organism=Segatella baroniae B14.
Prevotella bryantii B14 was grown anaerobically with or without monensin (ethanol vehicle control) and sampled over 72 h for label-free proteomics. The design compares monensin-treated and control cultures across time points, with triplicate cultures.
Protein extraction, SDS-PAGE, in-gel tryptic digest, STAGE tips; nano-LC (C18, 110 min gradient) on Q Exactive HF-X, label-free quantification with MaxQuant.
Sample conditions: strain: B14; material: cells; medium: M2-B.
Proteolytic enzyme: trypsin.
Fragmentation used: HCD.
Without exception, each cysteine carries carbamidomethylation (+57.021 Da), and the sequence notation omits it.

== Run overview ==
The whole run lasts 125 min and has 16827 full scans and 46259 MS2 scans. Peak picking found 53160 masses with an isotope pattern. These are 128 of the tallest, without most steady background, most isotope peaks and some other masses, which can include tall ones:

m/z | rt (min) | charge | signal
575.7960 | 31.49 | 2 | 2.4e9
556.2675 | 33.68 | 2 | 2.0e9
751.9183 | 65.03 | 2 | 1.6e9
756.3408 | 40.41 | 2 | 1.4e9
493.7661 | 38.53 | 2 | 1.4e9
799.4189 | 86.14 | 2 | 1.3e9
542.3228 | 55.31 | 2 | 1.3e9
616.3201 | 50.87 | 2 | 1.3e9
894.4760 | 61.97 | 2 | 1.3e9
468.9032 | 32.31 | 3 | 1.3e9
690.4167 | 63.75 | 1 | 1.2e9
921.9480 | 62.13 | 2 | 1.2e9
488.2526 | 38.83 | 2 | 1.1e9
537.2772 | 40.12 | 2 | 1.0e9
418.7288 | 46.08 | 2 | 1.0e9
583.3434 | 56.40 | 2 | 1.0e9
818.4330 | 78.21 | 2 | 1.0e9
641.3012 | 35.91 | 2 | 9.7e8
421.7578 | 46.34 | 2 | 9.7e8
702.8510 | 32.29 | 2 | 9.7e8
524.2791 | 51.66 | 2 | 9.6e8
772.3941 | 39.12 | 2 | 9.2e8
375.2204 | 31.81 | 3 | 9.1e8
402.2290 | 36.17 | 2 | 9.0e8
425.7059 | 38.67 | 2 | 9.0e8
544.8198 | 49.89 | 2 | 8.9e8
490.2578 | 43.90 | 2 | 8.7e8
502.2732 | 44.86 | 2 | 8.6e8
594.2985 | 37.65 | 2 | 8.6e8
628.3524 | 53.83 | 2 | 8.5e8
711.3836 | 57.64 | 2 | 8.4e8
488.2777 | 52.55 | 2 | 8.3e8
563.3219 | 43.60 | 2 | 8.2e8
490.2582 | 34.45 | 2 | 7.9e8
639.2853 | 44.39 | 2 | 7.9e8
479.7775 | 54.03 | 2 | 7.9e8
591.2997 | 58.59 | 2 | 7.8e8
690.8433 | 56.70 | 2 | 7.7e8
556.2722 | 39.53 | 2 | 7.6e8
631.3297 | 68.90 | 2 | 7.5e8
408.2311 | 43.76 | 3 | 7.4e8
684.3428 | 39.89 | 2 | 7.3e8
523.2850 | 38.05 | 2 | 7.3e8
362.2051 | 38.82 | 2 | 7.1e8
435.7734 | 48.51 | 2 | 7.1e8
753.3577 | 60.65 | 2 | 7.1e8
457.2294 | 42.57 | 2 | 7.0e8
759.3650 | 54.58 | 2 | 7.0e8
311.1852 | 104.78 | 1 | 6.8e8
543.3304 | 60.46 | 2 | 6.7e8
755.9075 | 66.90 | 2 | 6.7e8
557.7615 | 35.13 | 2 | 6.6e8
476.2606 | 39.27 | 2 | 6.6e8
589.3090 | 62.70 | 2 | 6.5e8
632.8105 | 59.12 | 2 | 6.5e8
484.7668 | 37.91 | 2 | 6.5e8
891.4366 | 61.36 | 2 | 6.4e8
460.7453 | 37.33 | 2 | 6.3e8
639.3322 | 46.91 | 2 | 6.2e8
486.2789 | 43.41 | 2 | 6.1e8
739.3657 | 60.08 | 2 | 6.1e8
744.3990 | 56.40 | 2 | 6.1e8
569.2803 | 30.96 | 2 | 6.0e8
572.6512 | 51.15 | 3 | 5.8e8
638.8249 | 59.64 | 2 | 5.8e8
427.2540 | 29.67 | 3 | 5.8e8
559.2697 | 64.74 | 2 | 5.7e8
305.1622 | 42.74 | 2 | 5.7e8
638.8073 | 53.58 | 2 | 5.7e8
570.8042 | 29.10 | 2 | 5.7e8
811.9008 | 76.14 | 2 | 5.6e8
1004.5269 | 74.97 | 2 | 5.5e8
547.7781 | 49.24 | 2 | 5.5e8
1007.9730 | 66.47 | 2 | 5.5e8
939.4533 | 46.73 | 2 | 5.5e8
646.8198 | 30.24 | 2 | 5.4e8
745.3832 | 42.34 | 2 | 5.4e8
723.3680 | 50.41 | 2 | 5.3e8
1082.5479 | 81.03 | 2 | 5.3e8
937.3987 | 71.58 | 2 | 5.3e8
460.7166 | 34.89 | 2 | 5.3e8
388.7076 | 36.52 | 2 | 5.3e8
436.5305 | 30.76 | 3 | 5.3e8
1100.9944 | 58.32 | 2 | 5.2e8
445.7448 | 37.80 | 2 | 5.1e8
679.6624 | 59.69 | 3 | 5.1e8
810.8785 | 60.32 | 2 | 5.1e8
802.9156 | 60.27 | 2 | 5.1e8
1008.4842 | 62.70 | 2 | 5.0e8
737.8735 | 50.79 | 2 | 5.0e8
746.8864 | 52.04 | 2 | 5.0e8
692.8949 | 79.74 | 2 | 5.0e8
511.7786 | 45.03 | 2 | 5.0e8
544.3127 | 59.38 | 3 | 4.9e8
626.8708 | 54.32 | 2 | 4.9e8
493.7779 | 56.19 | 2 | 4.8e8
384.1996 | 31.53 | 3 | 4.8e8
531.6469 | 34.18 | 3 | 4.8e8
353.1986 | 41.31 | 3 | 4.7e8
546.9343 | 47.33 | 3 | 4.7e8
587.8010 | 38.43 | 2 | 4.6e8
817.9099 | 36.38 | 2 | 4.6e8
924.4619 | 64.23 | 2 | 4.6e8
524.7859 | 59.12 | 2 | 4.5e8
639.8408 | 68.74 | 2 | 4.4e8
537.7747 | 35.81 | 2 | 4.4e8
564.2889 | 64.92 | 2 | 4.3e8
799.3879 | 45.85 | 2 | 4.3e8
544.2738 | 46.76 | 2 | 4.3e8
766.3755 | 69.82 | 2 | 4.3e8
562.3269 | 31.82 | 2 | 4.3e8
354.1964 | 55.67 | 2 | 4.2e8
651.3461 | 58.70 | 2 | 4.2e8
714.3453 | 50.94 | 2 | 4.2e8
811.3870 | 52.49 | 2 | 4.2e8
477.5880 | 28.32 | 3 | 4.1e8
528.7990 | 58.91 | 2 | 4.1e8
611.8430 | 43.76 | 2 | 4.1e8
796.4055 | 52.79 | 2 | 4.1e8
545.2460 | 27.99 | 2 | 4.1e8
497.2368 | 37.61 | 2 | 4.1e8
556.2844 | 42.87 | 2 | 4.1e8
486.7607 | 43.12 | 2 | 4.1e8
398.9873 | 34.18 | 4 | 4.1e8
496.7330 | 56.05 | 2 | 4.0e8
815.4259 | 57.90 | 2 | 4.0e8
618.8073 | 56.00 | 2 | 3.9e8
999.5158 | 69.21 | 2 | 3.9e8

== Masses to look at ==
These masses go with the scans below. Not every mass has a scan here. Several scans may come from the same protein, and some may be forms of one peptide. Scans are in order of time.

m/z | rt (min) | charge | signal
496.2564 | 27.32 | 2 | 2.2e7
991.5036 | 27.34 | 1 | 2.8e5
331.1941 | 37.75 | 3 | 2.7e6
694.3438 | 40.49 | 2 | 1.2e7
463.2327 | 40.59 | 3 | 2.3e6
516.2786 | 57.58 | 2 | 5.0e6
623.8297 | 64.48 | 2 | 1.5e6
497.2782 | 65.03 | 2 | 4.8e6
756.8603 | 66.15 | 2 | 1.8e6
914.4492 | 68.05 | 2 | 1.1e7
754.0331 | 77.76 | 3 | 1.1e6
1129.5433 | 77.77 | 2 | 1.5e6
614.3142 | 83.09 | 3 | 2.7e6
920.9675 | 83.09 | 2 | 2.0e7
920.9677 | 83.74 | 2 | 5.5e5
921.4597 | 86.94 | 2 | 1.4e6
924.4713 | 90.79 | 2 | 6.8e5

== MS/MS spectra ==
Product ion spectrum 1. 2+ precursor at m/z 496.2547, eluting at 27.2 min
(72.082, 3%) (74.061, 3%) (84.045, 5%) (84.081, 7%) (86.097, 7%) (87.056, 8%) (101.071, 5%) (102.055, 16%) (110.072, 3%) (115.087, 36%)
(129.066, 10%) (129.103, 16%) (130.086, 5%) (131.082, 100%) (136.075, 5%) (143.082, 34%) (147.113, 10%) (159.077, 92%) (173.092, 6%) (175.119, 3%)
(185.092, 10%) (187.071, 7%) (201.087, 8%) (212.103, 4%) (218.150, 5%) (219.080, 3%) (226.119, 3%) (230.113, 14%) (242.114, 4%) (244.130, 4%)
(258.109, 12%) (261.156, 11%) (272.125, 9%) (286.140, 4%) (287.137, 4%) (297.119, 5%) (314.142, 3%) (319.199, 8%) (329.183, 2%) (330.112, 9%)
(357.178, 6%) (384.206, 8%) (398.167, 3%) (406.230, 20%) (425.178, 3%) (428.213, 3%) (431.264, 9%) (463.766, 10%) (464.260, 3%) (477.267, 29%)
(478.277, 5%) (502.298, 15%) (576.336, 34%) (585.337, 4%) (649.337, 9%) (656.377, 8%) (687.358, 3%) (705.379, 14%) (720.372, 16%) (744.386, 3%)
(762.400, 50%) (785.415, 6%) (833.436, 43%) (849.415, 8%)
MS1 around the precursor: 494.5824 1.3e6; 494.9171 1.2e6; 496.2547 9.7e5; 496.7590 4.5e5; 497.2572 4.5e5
Likeliest peptide: SAAGEVASTAK
Estimated probability: 0.99
Labelled peaks:
147.113 → y1
218.150 → y2
319.199 → y3
406.230 → y4
477.267 → y5
576.336 → y6
705.379 → y7
762.400 → y8
833.436 → y9
159.077 → b2
230.113 → b3
287.137 → b4
129.103 → y1-H2O
130.086 → y1-NH3
744.386 → y8-H2O
212.103 → b3-H2O
398.167 → b5-H2O
131.082 → a2
101.071 → internal AG-CO
129.066 → internal AG
173.092 → internal TA
187.071 → internal GE
258.109 → internal AGE
286.140 → internal GEV
357.178 → internal AGEV
72.082 → imm. V
74.061 → imm. T
84.045 → imm. E-H2O
84.081 → imm. K-NH3
102.055 → imm. E
Further peaks fit a co-eluting peptide: AAEAM[Oxidation]AGLNK, 2+, precursor 496.25. Ions: b2 143.082, y2 261.156, b3 272.125, y4 431.264, y5 502.298, y6 649.337, y7 720.372, y8 849.415

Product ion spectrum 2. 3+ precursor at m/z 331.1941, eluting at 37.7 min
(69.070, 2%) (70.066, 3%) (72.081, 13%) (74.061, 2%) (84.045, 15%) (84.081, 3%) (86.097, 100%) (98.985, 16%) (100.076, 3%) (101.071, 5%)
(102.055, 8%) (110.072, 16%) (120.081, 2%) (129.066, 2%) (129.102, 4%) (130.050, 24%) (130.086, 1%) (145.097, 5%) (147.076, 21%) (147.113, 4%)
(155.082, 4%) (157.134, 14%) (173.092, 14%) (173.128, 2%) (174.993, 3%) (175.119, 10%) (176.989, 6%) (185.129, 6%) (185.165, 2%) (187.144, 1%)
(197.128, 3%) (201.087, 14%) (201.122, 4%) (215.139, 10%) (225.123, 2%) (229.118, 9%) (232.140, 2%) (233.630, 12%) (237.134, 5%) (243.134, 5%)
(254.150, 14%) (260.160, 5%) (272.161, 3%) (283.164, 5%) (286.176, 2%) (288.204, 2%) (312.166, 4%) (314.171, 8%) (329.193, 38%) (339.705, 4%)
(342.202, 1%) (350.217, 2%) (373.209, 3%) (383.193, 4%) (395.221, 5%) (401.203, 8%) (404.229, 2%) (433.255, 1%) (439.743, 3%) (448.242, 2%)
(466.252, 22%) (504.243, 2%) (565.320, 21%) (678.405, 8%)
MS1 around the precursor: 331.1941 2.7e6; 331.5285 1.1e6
Likeliest peptide: LAEIVHPGR
Estimated probability: 0.99
Labelled peaks:
175.119 → y1
232.140 → y2
329.193 → y3
466.252 → y4
233.630 → y4^2+
565.320 → y5
283.164 → y5^2+
678.405 → y6
339.705 → y6^2+
404.229 → y7^2+
439.743 → y8^2+
185.129 → b2
314.171 → b3
312.166 → y3-NH3
448.242 → y4-H2O
395.221 → y7-H2O^2+
157.134 → a2
286.176 → a3
155.082 → internal PG
173.092 → internal AE-CO
201.087 → internal AE
215.139 → internal EI-CO
225.123 → internal EI-H2O
237.134 → internal VH
243.134 → internal EI
342.202 → internal EIV
350.217 → internal IVH
70.066 → imm. P
72.081 → imm. V
84.045 → imm. E-H2O
86.097 → imm. L/I
102.055 → imm. E
110.072 → imm. H

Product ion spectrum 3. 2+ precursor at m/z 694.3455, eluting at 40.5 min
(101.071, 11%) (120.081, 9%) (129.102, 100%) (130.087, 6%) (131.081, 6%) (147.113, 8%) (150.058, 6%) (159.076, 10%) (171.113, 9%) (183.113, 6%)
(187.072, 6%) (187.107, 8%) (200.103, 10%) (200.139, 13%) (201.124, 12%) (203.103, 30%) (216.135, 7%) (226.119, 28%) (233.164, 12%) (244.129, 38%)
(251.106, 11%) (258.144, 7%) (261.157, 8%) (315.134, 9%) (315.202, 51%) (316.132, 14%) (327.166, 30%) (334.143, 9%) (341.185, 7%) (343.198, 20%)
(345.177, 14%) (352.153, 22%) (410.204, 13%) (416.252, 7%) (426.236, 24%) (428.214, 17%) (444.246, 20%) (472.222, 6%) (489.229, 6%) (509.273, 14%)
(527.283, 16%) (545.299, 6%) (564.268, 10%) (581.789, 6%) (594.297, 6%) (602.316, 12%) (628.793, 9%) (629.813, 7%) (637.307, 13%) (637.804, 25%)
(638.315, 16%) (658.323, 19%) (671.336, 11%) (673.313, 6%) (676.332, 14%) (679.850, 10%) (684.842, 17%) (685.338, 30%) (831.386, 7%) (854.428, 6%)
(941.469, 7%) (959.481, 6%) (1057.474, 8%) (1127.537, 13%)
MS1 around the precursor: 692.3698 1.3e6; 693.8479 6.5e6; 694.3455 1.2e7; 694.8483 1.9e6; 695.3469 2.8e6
Likeliest peptide: IFGESHEQELAK
Estimated probability: 0.99
Labelled peaks:
147.113 → y1
854.428 → y7
941.469 → y8
1127.537 → y10
564.268 → y10^2+
637.804 → y11^2+
261.157 → b2
1057.474 → b9
129.102 → y1-H2O
130.087 → y1-NH3
200.139 → y2-H2O
201.124 → y2-NH3
628.793 → y11-H2O^2+
233.164 → a2
685.338 → p-H2O^2+
101.071 → imm. Q
120.081 → imm. F

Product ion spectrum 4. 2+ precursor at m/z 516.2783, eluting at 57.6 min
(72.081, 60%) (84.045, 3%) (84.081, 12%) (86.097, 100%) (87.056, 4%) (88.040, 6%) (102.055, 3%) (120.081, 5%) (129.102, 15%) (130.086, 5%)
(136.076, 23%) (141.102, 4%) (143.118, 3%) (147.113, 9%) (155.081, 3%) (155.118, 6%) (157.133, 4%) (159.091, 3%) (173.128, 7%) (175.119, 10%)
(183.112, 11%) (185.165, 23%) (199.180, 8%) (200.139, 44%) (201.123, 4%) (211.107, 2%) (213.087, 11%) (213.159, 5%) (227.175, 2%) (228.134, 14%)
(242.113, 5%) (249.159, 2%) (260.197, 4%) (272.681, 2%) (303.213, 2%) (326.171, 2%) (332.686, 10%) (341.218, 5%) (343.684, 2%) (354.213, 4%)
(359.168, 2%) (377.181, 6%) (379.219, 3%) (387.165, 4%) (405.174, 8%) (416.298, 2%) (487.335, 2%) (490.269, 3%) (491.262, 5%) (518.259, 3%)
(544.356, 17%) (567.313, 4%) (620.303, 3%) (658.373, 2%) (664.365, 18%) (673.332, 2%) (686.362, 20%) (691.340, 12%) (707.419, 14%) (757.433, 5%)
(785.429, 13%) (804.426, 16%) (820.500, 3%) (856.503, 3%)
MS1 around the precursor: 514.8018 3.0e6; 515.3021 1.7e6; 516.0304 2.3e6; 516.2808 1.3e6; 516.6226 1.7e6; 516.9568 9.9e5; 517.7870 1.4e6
Likeliest peptide: NLLAEGTWK
Estimated probability: 0.99
Labelled peaks:
147.113 → y1
491.262 → y4
620.303 → y5
691.340 → y6
804.426 → y7
228.134 → b2
341.218 → b3
129.102 → y1-H2O
130.086 → y1-NH3
673.332 → y6-H2O
211.107 → b2-NH3
87.056 → a1
200.139 → a2
84.045 → imm. E-H2O
84.081 → imm. K-NH3
86.097 → imm. L/I
102.055 → imm. E
159.091 → imm. W
Further peaks fit a co-eluting peptide: VINLDKESEPDIYGAIKR, 4+, precursor 515.78. Ions: y1 175.119, b2 213.159, y2 303.213, y3 416.298, y4 487.335, y5 544.356, y6 707.419, y7 820.500

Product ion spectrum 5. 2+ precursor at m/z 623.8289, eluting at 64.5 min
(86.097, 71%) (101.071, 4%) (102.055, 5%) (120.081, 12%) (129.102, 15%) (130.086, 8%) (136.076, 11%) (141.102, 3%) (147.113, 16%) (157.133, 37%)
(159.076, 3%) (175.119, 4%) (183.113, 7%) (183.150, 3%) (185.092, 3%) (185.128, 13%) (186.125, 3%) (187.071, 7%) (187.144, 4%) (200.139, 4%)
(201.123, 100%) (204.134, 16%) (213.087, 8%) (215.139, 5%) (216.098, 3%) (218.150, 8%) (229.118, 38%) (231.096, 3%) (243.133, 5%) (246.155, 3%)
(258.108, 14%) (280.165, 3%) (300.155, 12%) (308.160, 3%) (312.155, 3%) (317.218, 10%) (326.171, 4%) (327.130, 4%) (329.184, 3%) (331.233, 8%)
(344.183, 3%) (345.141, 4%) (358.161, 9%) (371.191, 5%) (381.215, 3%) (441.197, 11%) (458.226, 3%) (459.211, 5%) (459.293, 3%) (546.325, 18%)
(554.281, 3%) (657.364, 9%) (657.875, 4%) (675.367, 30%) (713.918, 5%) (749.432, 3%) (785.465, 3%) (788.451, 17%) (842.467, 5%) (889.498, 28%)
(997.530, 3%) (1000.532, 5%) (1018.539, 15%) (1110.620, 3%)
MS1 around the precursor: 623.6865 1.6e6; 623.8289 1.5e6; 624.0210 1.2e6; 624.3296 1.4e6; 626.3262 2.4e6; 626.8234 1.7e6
Likeliest peptide: DLETIESQLAK
Estimated probability: 0.99
Labelled peaks:
147.113 → y1
218.150 → y2
331.233 → y3
459.293 → y4
546.325 → y5
675.367 → y6
788.451 → y7
889.498 → y8
1018.539 → y9
229.118 → b2
358.161 → b3
459.211 → b4
129.102 → y1-H2O
130.086 → y1-NH3
200.139 → y2-H2O
329.184 → y6-H2O^2+
1000.532 → y9-H2O
441.197 → b4-H2O
554.281 → b5-H2O
201.123 → a2
157.133 → internal LA-CO
185.128 → internal LA
187.144 → internal TI-CO
213.087 → internal ET-H2O
215.139 → internal TI
216.098 → internal SQ
231.096 → internal ET
243.133 → internal LE
326.171 → internal LET-H2O
327.130 → internal ESQ-H2O
344.183 → internal LET
345.141 → internal ESQ
458.226 → internal IESQ
86.097 → imm. L/I
101.071 → imm. Q
102.055 → imm. E

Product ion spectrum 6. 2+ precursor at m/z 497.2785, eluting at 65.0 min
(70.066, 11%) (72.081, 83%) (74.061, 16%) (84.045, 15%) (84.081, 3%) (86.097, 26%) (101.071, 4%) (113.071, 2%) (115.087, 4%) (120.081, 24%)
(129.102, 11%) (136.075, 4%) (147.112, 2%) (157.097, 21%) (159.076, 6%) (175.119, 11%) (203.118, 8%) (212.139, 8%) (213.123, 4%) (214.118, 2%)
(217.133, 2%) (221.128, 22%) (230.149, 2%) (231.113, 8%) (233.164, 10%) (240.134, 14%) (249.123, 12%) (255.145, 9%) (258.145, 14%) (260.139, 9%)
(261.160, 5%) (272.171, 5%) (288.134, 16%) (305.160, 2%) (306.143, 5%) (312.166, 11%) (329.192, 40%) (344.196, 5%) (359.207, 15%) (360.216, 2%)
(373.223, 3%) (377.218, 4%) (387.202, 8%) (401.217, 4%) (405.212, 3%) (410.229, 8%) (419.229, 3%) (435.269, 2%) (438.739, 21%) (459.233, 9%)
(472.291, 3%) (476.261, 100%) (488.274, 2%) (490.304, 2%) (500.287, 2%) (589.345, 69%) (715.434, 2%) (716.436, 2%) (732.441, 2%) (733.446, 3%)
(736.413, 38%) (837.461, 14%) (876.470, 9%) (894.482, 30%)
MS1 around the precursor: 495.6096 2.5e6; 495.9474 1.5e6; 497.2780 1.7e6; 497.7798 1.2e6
Likeliest peptide: VGTFIFGPR
Estimated probability: 0.99
Labelled peaks:
175.119 → y1
272.171 → y2
329.192 → y3
476.261 → y4
589.345 → y5
736.413 → y6
837.461 → y7
419.229 → y7^2+
894.482 → y8
157.097 → b2
258.145 → b3
405.212 → b4
255.145 → y2-NH3
312.166 → y3-NH3
459.233 → y4-NH3
410.229 → y7-H2O^2+
876.470 → y8-H2O
438.739 → y8-H2O^2+
240.134 → b3-H2O
387.202 → b4-H2O
500.287 → b5-H2O
129.102 → a2
230.149 → a3
377.218 → a4
488.274 → p-H2O^2+
159.076 → internal GT
221.128 → internal TF-CO
231.113 → internal TF-H2O
233.164 → internal FI-CO
249.123 → internal TF
261.160 → internal FI
288.134 → internal GTF-H2O
306.143 → internal GTF
70.066 → imm. P
72.081 → imm. V
74.061 → imm. T
86.097 → imm. L/I
120.081 → imm. F

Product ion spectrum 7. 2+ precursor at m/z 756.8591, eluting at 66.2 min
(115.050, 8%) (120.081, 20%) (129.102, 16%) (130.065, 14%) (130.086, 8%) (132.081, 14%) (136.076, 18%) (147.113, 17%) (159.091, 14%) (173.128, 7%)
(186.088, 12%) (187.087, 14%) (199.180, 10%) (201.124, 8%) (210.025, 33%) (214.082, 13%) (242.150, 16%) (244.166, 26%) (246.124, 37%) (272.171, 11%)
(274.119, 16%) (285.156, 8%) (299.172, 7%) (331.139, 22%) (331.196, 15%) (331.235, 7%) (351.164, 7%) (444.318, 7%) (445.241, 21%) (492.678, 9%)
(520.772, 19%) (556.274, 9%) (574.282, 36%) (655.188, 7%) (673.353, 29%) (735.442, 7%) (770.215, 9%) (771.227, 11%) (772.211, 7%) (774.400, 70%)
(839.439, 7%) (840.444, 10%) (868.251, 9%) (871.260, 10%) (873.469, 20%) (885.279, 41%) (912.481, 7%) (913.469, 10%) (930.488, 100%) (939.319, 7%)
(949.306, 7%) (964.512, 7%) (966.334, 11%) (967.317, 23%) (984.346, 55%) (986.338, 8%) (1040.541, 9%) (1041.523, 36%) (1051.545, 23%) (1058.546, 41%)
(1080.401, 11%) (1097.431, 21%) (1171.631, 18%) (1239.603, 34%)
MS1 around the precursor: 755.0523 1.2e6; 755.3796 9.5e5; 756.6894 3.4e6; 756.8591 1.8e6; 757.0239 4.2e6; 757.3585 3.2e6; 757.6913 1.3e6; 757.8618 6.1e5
Likeliest peptide: SWGMSNDYQLAIK
Estimated probability: 0.99
Labelled peaks:
147.113 → y1
331.235 → y3
444.318 → y4
735.442 → y6
964.512 → y8
1051.545 → y9
1239.603 → y11
274.119 → b2
331.139 → b3
129.102 → y1-H2O
130.086 → y1-NH3
246.124 → a2
136.076 → imm. Y
159.091 → imm. W

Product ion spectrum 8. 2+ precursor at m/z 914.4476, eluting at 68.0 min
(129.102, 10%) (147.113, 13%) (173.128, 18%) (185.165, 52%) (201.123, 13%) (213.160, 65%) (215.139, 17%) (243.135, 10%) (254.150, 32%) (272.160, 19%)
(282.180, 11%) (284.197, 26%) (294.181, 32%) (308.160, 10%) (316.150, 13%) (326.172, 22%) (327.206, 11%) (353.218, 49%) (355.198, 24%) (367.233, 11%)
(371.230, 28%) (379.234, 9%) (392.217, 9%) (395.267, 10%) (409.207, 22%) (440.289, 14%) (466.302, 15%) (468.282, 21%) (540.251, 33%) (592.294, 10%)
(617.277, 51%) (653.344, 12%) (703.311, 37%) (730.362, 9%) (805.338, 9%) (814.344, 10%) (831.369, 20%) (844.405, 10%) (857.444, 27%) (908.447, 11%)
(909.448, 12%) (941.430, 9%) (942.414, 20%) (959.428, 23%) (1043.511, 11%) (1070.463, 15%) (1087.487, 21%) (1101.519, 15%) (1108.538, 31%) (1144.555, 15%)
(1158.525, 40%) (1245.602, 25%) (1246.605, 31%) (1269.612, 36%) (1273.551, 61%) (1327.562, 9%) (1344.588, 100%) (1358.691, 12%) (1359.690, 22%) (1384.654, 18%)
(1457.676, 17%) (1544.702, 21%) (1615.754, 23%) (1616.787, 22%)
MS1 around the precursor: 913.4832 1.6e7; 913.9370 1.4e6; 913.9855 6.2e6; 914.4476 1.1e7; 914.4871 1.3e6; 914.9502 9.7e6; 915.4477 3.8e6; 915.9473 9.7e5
Likeliest peptide: VLASIADAQQQYMDFK
Estimated probability: 0.99
Labelled peaks:
147.113 → y1
294.181 → y2
409.207 → y3
540.251 → y4
703.311 → y5
831.369 → y6
959.428 → y7
1087.487 → y8
1158.525 → y9
1273.551 → y10
1344.588 → y11
1457.676 → y12
1544.702 → y13
1615.754 → y14
213.160 → b2
284.197 → b3
371.230 → b4
129.102 → y1-H2O
814.344 → y6-NH3
1070.463 → y8-NH3
1327.562 → y11-NH3
353.218 → b4-H2O
466.302 → b5-H2O
185.165 → a2
173.128 → internal SI-CO
201.123 → internal SI
254.150 → internal LAS-H2O
272.160 → internal LAS
Further peaks fit a co-eluting peptide: IPSGLLTTTYSVAEASSK, 2+, precursor 912.98. Ions: b4 355.198, y4 392.217, b5 468.282, y6 592.294

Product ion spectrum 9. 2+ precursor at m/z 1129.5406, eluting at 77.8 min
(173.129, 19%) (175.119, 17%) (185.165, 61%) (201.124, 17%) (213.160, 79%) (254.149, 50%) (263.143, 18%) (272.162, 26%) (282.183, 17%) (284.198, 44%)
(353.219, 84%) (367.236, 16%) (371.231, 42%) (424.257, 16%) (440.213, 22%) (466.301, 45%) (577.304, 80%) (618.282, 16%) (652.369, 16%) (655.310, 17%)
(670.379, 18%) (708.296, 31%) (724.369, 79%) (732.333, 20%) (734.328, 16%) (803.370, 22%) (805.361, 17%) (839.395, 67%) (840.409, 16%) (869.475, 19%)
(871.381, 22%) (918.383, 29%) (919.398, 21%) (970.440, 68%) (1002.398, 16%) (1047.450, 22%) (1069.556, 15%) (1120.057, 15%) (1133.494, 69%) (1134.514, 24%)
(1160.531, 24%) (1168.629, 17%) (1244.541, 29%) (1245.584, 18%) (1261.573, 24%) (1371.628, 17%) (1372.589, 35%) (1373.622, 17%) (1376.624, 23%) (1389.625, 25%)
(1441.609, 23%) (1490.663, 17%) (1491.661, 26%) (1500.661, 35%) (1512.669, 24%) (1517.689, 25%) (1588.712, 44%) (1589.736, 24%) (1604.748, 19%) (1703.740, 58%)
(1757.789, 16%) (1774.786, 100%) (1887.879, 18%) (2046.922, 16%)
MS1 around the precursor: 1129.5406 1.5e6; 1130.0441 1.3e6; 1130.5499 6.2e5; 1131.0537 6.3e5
Compared with scan 8, the neutral mass is about 430.19 Da heavier. Recurring here: scan 8's b2, b3 and b4. Shifted by that mass: that scan's y1 to 577.304 (y5 here), y2 to 724.369 (y6 here), y3 to 839.395 (y7 here), y4 to 970.440 (y8 here), y5 to 1133.494 (y9 here).
Likeliest peptide: VLASIADAQQQYMDFKGEMI
Estimated probability: 0.99
Labelled peaks:
263.143 → y2
577.304 → y5
724.369 → y6
839.395 → y7
970.440 → y8
1133.494 → y9
1261.573 → y10
1389.625 → y11
1517.689 → y12
1588.712 → y13
1703.740 → y14
1774.786 → y15
1887.879 → y16
213.160 → b2
284.198 → b3
371.231 → b4
670.379 → b7
869.475 → b9
1244.541 → y10-NH3
1371.628 → y11-H2O
1372.589 → y11-NH3
1500.661 → y12-NH3
353.219 → b4-H2O
466.301 → b5-H2O
652.369 → b7-H2O
185.165 → a2
173.129 → internal SI-CO
201.124 → internal SI
254.149 → internal LAS-H2O
272.162 → internal LAS

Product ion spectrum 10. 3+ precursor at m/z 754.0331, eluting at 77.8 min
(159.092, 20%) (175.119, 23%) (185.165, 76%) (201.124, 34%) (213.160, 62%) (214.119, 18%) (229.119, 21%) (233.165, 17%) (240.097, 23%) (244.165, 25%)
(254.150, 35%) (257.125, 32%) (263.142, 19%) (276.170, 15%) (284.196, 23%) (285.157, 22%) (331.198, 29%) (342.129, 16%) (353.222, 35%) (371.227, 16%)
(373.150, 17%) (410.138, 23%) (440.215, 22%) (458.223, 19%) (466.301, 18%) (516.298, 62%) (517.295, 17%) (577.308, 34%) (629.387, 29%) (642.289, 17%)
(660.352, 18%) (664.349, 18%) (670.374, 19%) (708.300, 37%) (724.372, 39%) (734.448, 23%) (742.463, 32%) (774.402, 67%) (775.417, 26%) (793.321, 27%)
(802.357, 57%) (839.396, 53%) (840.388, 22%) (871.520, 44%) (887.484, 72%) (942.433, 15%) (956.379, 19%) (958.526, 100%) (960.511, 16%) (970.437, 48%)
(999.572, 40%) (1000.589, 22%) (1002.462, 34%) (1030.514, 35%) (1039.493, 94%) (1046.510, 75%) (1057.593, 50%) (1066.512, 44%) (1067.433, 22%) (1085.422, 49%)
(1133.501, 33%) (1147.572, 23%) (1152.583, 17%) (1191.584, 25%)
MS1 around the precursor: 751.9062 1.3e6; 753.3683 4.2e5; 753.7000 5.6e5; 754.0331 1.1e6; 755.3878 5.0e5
Likeliest peptide: VLASIADAQQQYMDFKGEMI at M+2
Estimated probability: 0.95
Labelled peaks:
263.142 → y2
577.308 → y5
724.372 → y6
839.396 → y7
970.437 → y8
1133.501 → y9
213.160 → b2
284.196 → b3
371.227 → b4
670.374 → b7
353.222 → b4-H2O
466.301 → b5-H2O
185.165 → a2
410.138 → internal YMD

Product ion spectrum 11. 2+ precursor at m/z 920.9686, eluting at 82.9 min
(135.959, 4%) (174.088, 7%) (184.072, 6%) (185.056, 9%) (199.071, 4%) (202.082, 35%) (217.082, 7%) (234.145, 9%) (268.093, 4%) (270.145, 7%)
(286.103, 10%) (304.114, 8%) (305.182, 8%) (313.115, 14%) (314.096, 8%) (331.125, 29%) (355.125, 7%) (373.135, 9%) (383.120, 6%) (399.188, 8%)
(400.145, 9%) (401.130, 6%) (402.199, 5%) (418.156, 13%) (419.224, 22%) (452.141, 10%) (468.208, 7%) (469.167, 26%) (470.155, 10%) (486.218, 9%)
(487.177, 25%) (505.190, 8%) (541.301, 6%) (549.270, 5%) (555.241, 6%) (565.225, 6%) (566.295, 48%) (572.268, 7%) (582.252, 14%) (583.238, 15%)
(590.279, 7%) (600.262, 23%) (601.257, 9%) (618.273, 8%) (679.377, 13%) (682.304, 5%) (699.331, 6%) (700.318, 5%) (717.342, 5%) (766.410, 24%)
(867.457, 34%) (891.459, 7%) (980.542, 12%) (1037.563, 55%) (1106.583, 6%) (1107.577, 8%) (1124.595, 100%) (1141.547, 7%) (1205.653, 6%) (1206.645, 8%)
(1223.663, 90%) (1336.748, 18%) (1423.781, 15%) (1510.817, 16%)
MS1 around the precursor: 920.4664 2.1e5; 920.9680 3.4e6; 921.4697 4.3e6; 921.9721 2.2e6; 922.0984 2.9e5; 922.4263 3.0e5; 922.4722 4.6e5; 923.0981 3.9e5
Likeliest peptide: NSESSIVSGLTSIFNASK
Estimated probability: 0.99
Labelled peaks:
234.145 → y2
305.182 → y3
419.224 → y4
566.295 → y5
679.377 → y6
766.410 → y7
867.457 → y8
980.542 → y9
1037.563 → y10
1124.595 → y11
1223.663 → y12
1336.748 → y13
1423.781 → y14
1510.817 → y15
202.082 → b2
331.125 → b3
418.156 → b4
505.190 → b5
618.273 → b6
717.342 → b7
402.199 → y4-NH3
549.270 → y5-NH3
1106.583 → y11-H2O
1107.577 → y11-NH3
1205.653 → y12-H2O
1206.645 → y12-NH3
184.072 → b2-H2O
185.056 → b2-NH3
313.115 → b3-H2O
314.096 → b3-NH3
400.145 → b4-H2O
401.130 → b4-NH3
487.177 → b5-H2O
600.262 → b6-H2O
699.331 → b7-H2O
700.318 → b7-NH3
174.088 → a2
590.279 → a6
199.071 → internal SE-H2O
217.082 → internal SE
286.103 → internal SES-H2O
304.114 → internal SES

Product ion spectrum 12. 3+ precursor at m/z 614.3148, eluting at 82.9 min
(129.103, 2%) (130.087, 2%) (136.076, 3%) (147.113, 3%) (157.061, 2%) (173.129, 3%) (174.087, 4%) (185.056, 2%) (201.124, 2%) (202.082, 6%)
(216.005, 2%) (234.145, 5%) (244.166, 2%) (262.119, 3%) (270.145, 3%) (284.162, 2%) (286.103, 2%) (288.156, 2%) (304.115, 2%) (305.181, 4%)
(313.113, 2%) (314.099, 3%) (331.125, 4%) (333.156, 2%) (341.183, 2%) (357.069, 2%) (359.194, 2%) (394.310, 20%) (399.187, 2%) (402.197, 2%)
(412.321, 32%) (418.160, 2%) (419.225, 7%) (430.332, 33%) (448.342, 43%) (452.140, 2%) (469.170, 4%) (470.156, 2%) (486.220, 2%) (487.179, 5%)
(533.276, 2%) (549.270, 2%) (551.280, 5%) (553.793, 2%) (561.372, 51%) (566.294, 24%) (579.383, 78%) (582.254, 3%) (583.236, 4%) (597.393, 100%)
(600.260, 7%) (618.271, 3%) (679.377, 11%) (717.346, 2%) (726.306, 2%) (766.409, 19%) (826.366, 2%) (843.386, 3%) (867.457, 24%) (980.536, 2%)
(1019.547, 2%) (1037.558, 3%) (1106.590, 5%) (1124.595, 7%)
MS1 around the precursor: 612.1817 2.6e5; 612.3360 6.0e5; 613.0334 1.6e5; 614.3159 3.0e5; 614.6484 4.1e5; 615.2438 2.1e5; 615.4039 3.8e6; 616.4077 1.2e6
Same neutral mass as scan 11, in a different charge state and at about the same time. Recurring here: that scan's y4, y5, y6, y7, y8, y9, y10 and y11.
Likeliest peptide: NSESSIVSGLTSIFNASK
Estimated probability: 0.99
Labelled peaks:
147.113 → y1
234.145 → y2
305.181 → y3
419.225 → y4
566.294 → y5
679.377 → y6
766.409 → y7
867.457 → y8
980.536 → y9
1037.558 → y10
1124.595 → y11
202.082 → b2
331.125 → b3
418.160 → b4
618.271 → b6
717.346 → b7
129.103 → y1-H2O
130.087 → y1-NH3
288.156 → y3-NH3
402.197 → y4-NH3
549.270 → y5-NH3
1019.547 → y10-H2O
1106.590 → y11-H2O
553.793 → y11-H2O^2+
185.056 → b2-NH3
313.113 → b3-H2O
314.099 → b3-NH3
487.179 → b5-H2O
600.260 → b6-H2O
843.386 → b9-H2O
174.087 → a2
286.103 → internal SES-H2O
304.115 → internal SES
333.156 → internal FNA
359.194 → internal SGLT

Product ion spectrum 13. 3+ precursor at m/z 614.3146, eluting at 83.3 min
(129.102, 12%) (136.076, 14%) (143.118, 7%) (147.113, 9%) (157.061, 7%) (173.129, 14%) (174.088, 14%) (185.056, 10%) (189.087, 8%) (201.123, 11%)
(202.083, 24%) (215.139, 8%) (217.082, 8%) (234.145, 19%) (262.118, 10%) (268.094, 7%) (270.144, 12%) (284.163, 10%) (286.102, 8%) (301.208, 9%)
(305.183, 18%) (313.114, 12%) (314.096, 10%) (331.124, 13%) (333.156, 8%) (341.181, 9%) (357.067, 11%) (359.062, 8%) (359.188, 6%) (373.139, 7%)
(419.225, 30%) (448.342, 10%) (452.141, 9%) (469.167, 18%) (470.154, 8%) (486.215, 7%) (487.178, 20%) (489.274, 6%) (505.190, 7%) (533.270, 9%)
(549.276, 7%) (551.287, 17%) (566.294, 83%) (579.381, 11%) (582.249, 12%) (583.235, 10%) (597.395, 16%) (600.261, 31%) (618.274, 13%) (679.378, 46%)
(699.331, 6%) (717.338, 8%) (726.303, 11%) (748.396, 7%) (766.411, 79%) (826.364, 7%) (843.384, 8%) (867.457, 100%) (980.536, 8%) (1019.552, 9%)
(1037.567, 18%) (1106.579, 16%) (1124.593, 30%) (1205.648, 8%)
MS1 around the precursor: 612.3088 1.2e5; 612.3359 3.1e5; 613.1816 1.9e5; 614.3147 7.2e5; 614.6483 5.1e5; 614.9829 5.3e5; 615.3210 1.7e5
Same precursor as scan 12 and at about the same time. Shared peaks include that scan's y4, y5, y6, y7, y8, y9, y10 and y11.
Likeliest peptide: NSESSIVSGLTSIFNASK
Estimated probability: 0.99
Labelled peaks:
147.113 → y1
234.145 → y2
305.183 → y3
419.225 → y4
566.294 → y5
679.378 → y6
766.411 → y7
867.457 → y8
980.536 → y9
1037.567 → y10
1124.593 → y11
202.083 → b2
331.124 → b3
505.190 → b5
618.274 → b6
717.338 → b7
129.102 → y1-H2O
748.396 → y7-H2O
1019.552 → y10-H2O
1106.579 → y11-H2O
1205.648 → y12-H2O
185.056 → b2-NH3
313.114 → b3-H2O
314.096 → b3-NH3
487.178 → b5-H2O
600.261 → b6-H2O
699.331 → b7-H2O
843.384 → b9-H2O
174.088 → a2
173.129 → internal SI-CO
189.087 → internal TS
201.123 → internal SI
215.139 → internal LT
217.082 → internal SE
262.118 → internal FN
333.156 → internal FNA

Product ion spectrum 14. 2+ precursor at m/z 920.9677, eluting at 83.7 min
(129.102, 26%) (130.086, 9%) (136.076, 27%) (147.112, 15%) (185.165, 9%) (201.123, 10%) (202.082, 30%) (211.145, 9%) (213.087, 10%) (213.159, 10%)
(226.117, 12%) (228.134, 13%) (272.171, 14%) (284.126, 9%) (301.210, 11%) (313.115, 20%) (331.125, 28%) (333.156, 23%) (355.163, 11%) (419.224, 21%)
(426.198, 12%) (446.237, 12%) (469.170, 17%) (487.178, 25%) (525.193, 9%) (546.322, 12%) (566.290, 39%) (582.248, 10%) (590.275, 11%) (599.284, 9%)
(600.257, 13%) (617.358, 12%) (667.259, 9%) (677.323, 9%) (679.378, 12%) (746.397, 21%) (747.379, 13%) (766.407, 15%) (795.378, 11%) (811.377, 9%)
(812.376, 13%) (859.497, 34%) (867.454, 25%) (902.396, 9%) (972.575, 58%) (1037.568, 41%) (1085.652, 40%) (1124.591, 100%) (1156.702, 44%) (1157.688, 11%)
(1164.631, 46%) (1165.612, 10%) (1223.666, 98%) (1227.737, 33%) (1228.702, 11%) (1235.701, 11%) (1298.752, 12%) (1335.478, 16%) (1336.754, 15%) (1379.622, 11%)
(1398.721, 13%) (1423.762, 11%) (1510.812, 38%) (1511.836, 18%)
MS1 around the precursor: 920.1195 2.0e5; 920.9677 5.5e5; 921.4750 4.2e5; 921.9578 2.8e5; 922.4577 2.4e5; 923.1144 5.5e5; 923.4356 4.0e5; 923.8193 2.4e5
Same neutral mass as scan 13, in a different charge state and at about the same time. The peaks in common include that scan's y1, y4, y5, y6, y7, y8, y10 and y11.
Likeliest peptide: NSESSIVSGLTSIFNASK
Estimated probability: 0.99
Labelled peaks:
147.112 → y1
419.224 → y4
566.290 → y5
679.378 → y6
766.407 → y7
867.454 → y8
1037.568 → y10
1124.591 → y11
1223.666 → y12
1336.754 → y13
1423.762 → y14
1510.812 → y15
202.082 → b2
331.125 → b3
129.102 → y1-H2O
130.086 → y1-NH3
313.115 → b3-H2O
487.178 → b5-H2O
600.257 → b6-H2O
185.165 → internal IV-CO
201.123 → internal SI
213.159 → internal IV
333.156 → internal FNA
446.237 → internal IFNA
Further peaks fit a co-eluting peptide: ESNPDAAAILLEAINTAK, 2+, precursor 920.98. Ions: y5 546.322, y6 617.358, y9 972.575, y10 1085.652, y12 1227.737

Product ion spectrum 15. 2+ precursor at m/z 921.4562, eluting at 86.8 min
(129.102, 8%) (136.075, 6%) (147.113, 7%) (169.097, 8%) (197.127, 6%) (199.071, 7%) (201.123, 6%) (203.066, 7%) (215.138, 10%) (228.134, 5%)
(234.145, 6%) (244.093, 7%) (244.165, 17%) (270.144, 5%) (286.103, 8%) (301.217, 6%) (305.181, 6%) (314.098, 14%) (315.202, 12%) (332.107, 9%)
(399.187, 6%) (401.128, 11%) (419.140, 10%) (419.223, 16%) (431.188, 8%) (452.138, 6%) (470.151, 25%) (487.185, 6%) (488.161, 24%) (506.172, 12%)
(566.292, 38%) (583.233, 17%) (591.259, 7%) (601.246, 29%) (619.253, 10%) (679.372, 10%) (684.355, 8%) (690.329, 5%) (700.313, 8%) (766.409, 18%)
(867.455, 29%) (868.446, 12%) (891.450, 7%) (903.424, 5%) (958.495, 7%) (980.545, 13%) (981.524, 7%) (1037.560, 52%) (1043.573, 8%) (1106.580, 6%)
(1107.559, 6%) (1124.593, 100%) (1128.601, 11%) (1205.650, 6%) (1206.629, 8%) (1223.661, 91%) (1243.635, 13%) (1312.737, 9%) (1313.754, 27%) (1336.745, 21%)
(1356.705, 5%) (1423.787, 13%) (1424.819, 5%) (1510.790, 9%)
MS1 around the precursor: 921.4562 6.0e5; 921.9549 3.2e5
Compared with scan 11, the neutral mass is about 0.98 Da heavier. Recurring here: scan 11's y7, y8, y9, y10, y11, y12, y13 and y14. Shifted by that mass: scan 11's b3 to 332.107, b4 to 419.140, b5 to 506.172, b6 to 619.253.
Likeliest peptide: N[Deamidated]SESSIVSGLTSIFNASK
Estimated probability: 0.99
Labelled peaks:
147.113 → y1
234.145 → y2
305.181 → y3
419.223 → y4
566.292 → y5
679.372 → y6
766.409 → y7
867.455 → y8
980.545 → y9
1037.560 → y10
1124.593 → y11
1223.661 → y12
1336.745 → y13
1423.787 → y14
203.066 → b2
332.107 → b3
419.140 → b4
506.172 → b5
619.253 → b6
129.102 → y1-H2O
1106.580 → y11-H2O
1107.559 → y11-NH3
1205.650 → y12-H2O
1206.629 → y12-NH3
314.098 → b3-H2O
401.128 → b4-H2O
488.161 → b5-H2O
601.246 → b6-H2O
700.313 → b7-H2O
591.259 → a6
197.127 → internal LT-H2O
201.123 → internal SI
215.138 → internal LT

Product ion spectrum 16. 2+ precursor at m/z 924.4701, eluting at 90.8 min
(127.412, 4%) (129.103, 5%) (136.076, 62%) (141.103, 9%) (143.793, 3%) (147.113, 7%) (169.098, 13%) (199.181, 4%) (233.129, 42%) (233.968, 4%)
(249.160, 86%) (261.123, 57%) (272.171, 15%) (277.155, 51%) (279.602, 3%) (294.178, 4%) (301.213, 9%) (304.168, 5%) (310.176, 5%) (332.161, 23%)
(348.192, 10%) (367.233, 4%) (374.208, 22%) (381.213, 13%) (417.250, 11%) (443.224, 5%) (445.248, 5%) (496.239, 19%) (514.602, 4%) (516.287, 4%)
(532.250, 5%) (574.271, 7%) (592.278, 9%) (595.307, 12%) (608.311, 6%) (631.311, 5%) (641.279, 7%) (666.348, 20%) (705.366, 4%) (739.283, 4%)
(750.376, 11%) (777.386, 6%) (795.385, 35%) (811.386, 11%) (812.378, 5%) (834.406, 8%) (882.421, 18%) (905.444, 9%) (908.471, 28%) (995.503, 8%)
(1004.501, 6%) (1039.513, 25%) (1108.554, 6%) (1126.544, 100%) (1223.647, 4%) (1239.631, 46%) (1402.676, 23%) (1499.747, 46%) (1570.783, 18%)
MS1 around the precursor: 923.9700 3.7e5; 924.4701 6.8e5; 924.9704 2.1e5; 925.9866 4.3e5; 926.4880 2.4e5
Likeliest peptide: YIAPYISMIEAVDSFK at M+1
Estimated probability: 0.99
Labelled peaks:
147.113 → y1
294.178 → y2
381.213 → y3
496.239 → y4
595.307 → y5
666.348 → y6
795.385 → y7
908.471 → y8
1039.513 → y9
1126.544 → y10
1239.631 → y11
1402.676 → y12
1499.747 → y13
750.376 → y13^2+
1570.783 → y14
277.155 → b2
348.192 → b3
445.248 → b4
608.311 → b5
129.103 → y1-H2O
777.386 → y7-H2O
249.160 → a2
417.250 → a4
141.103 → internal AP-CO
169.098 → internal AP
233.129 → internal PY-CO
261.123 → internal PY
332.161 → internal APY
374.208 → internal PYI
592.278 → internal PYISM
705.366 → internal PYISMI
136.076 → imm. Y

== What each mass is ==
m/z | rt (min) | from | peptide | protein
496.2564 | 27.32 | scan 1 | SAAGEVASTAK | DUF4923 domain-containing protein (D8DW53)
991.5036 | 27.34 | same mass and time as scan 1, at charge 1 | SAAGEVASTAK | DUF4923 domain-containing protein (D8DW53)
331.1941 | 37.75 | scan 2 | LAEIVHPGR | ychF
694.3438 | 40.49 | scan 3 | IFGESHEQELAK | Pyridoxal phosphate homeostasis protein (D8DYT5)
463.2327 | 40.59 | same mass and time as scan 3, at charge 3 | IFGESHEQELAK | Pyridoxal phosphate homeostasis protein (D8DYT5)
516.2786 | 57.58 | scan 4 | NLLAEGTWK | Pyridoxal phosphate homeostasis protein (D8DYT5)
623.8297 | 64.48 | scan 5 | DLETIESQLAK | ychF
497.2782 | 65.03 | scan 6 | VGTFIFGPR | Pyridoxal phosphate homeostasis protein (D8DYT5)
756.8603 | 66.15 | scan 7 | SWGMSNDYQLAIK | Pyridoxal phosphate homeostasis protein (D8DYT5)
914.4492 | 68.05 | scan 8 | VLASIADAQQQYMDFK | Putative beta-hydroxyacyl-(Acyl-carrier-protein) dehydratase (D8DVZ5)
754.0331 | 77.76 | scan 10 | VLASIADAQQQYMDFKGEMI at M+2 | Putative beta-hydroxyacyl-(Acyl-carrier-protein) dehydratase (D8DVZ5)
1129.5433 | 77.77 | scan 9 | VLASIADAQQQYMDFKGEMI | Putative beta-hydroxyacyl-(Acyl-carrier-protein) dehydratase (D8DVZ5)
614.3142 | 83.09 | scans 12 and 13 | NSESSIVSGLTSIFNASK | DUF4923 domain-containing protein (D8DW53)
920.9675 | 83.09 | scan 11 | NSESSIVSGLTSIFNASK | DUF4923 domain-containing protein (D8DW53)
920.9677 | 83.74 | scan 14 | NSESSIVSGLTSIFNASK | DUF4923 domain-containing protein (D8DW53)
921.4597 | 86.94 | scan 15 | N[Deamidated]SESSIVSGLTSIFNASK | DUF4923 domain-containing protein (D8DW53)
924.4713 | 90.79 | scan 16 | YIAPYISMIEAVDSFK at M+1 | Pyridoxal phosphate homeostasis protein (D8DYT5)

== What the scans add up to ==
- Scans 1, 11, 12, 13, 14 and 15: 2 peptides of DUF4923 domain-containing protein (PBR_0721, D8DW53, Segatella baroniae). These scans cover residues 32-60 of its 213 residues.
- Scans 2 and 5: 2 peptides of Ribosome-binding ATPase YchF (ychF, D8DXN6, Segatella baroniae). These scans cover residues 54-62 and 137-147 of its 367 residues.
- Scans 3, 4, 6, 7 and 16: 5 peptides of Pyridoxal phosphate homeostasis protein (PBR_2580, D8DYT5, Segatella baroniae). These scans cover residues 44-55, 79-94, 134-142, 194-206 and 214-222 of its 224 residues.
- Scans 8, 9 and 10: 2 peptides of Putative beta-hydroxyacyl-(Acyl-carrier-protein) dehydratase (PBR_1716, D8DVZ5, Segatella baroniae). These scans cover residues 103-122 of its 122 residues.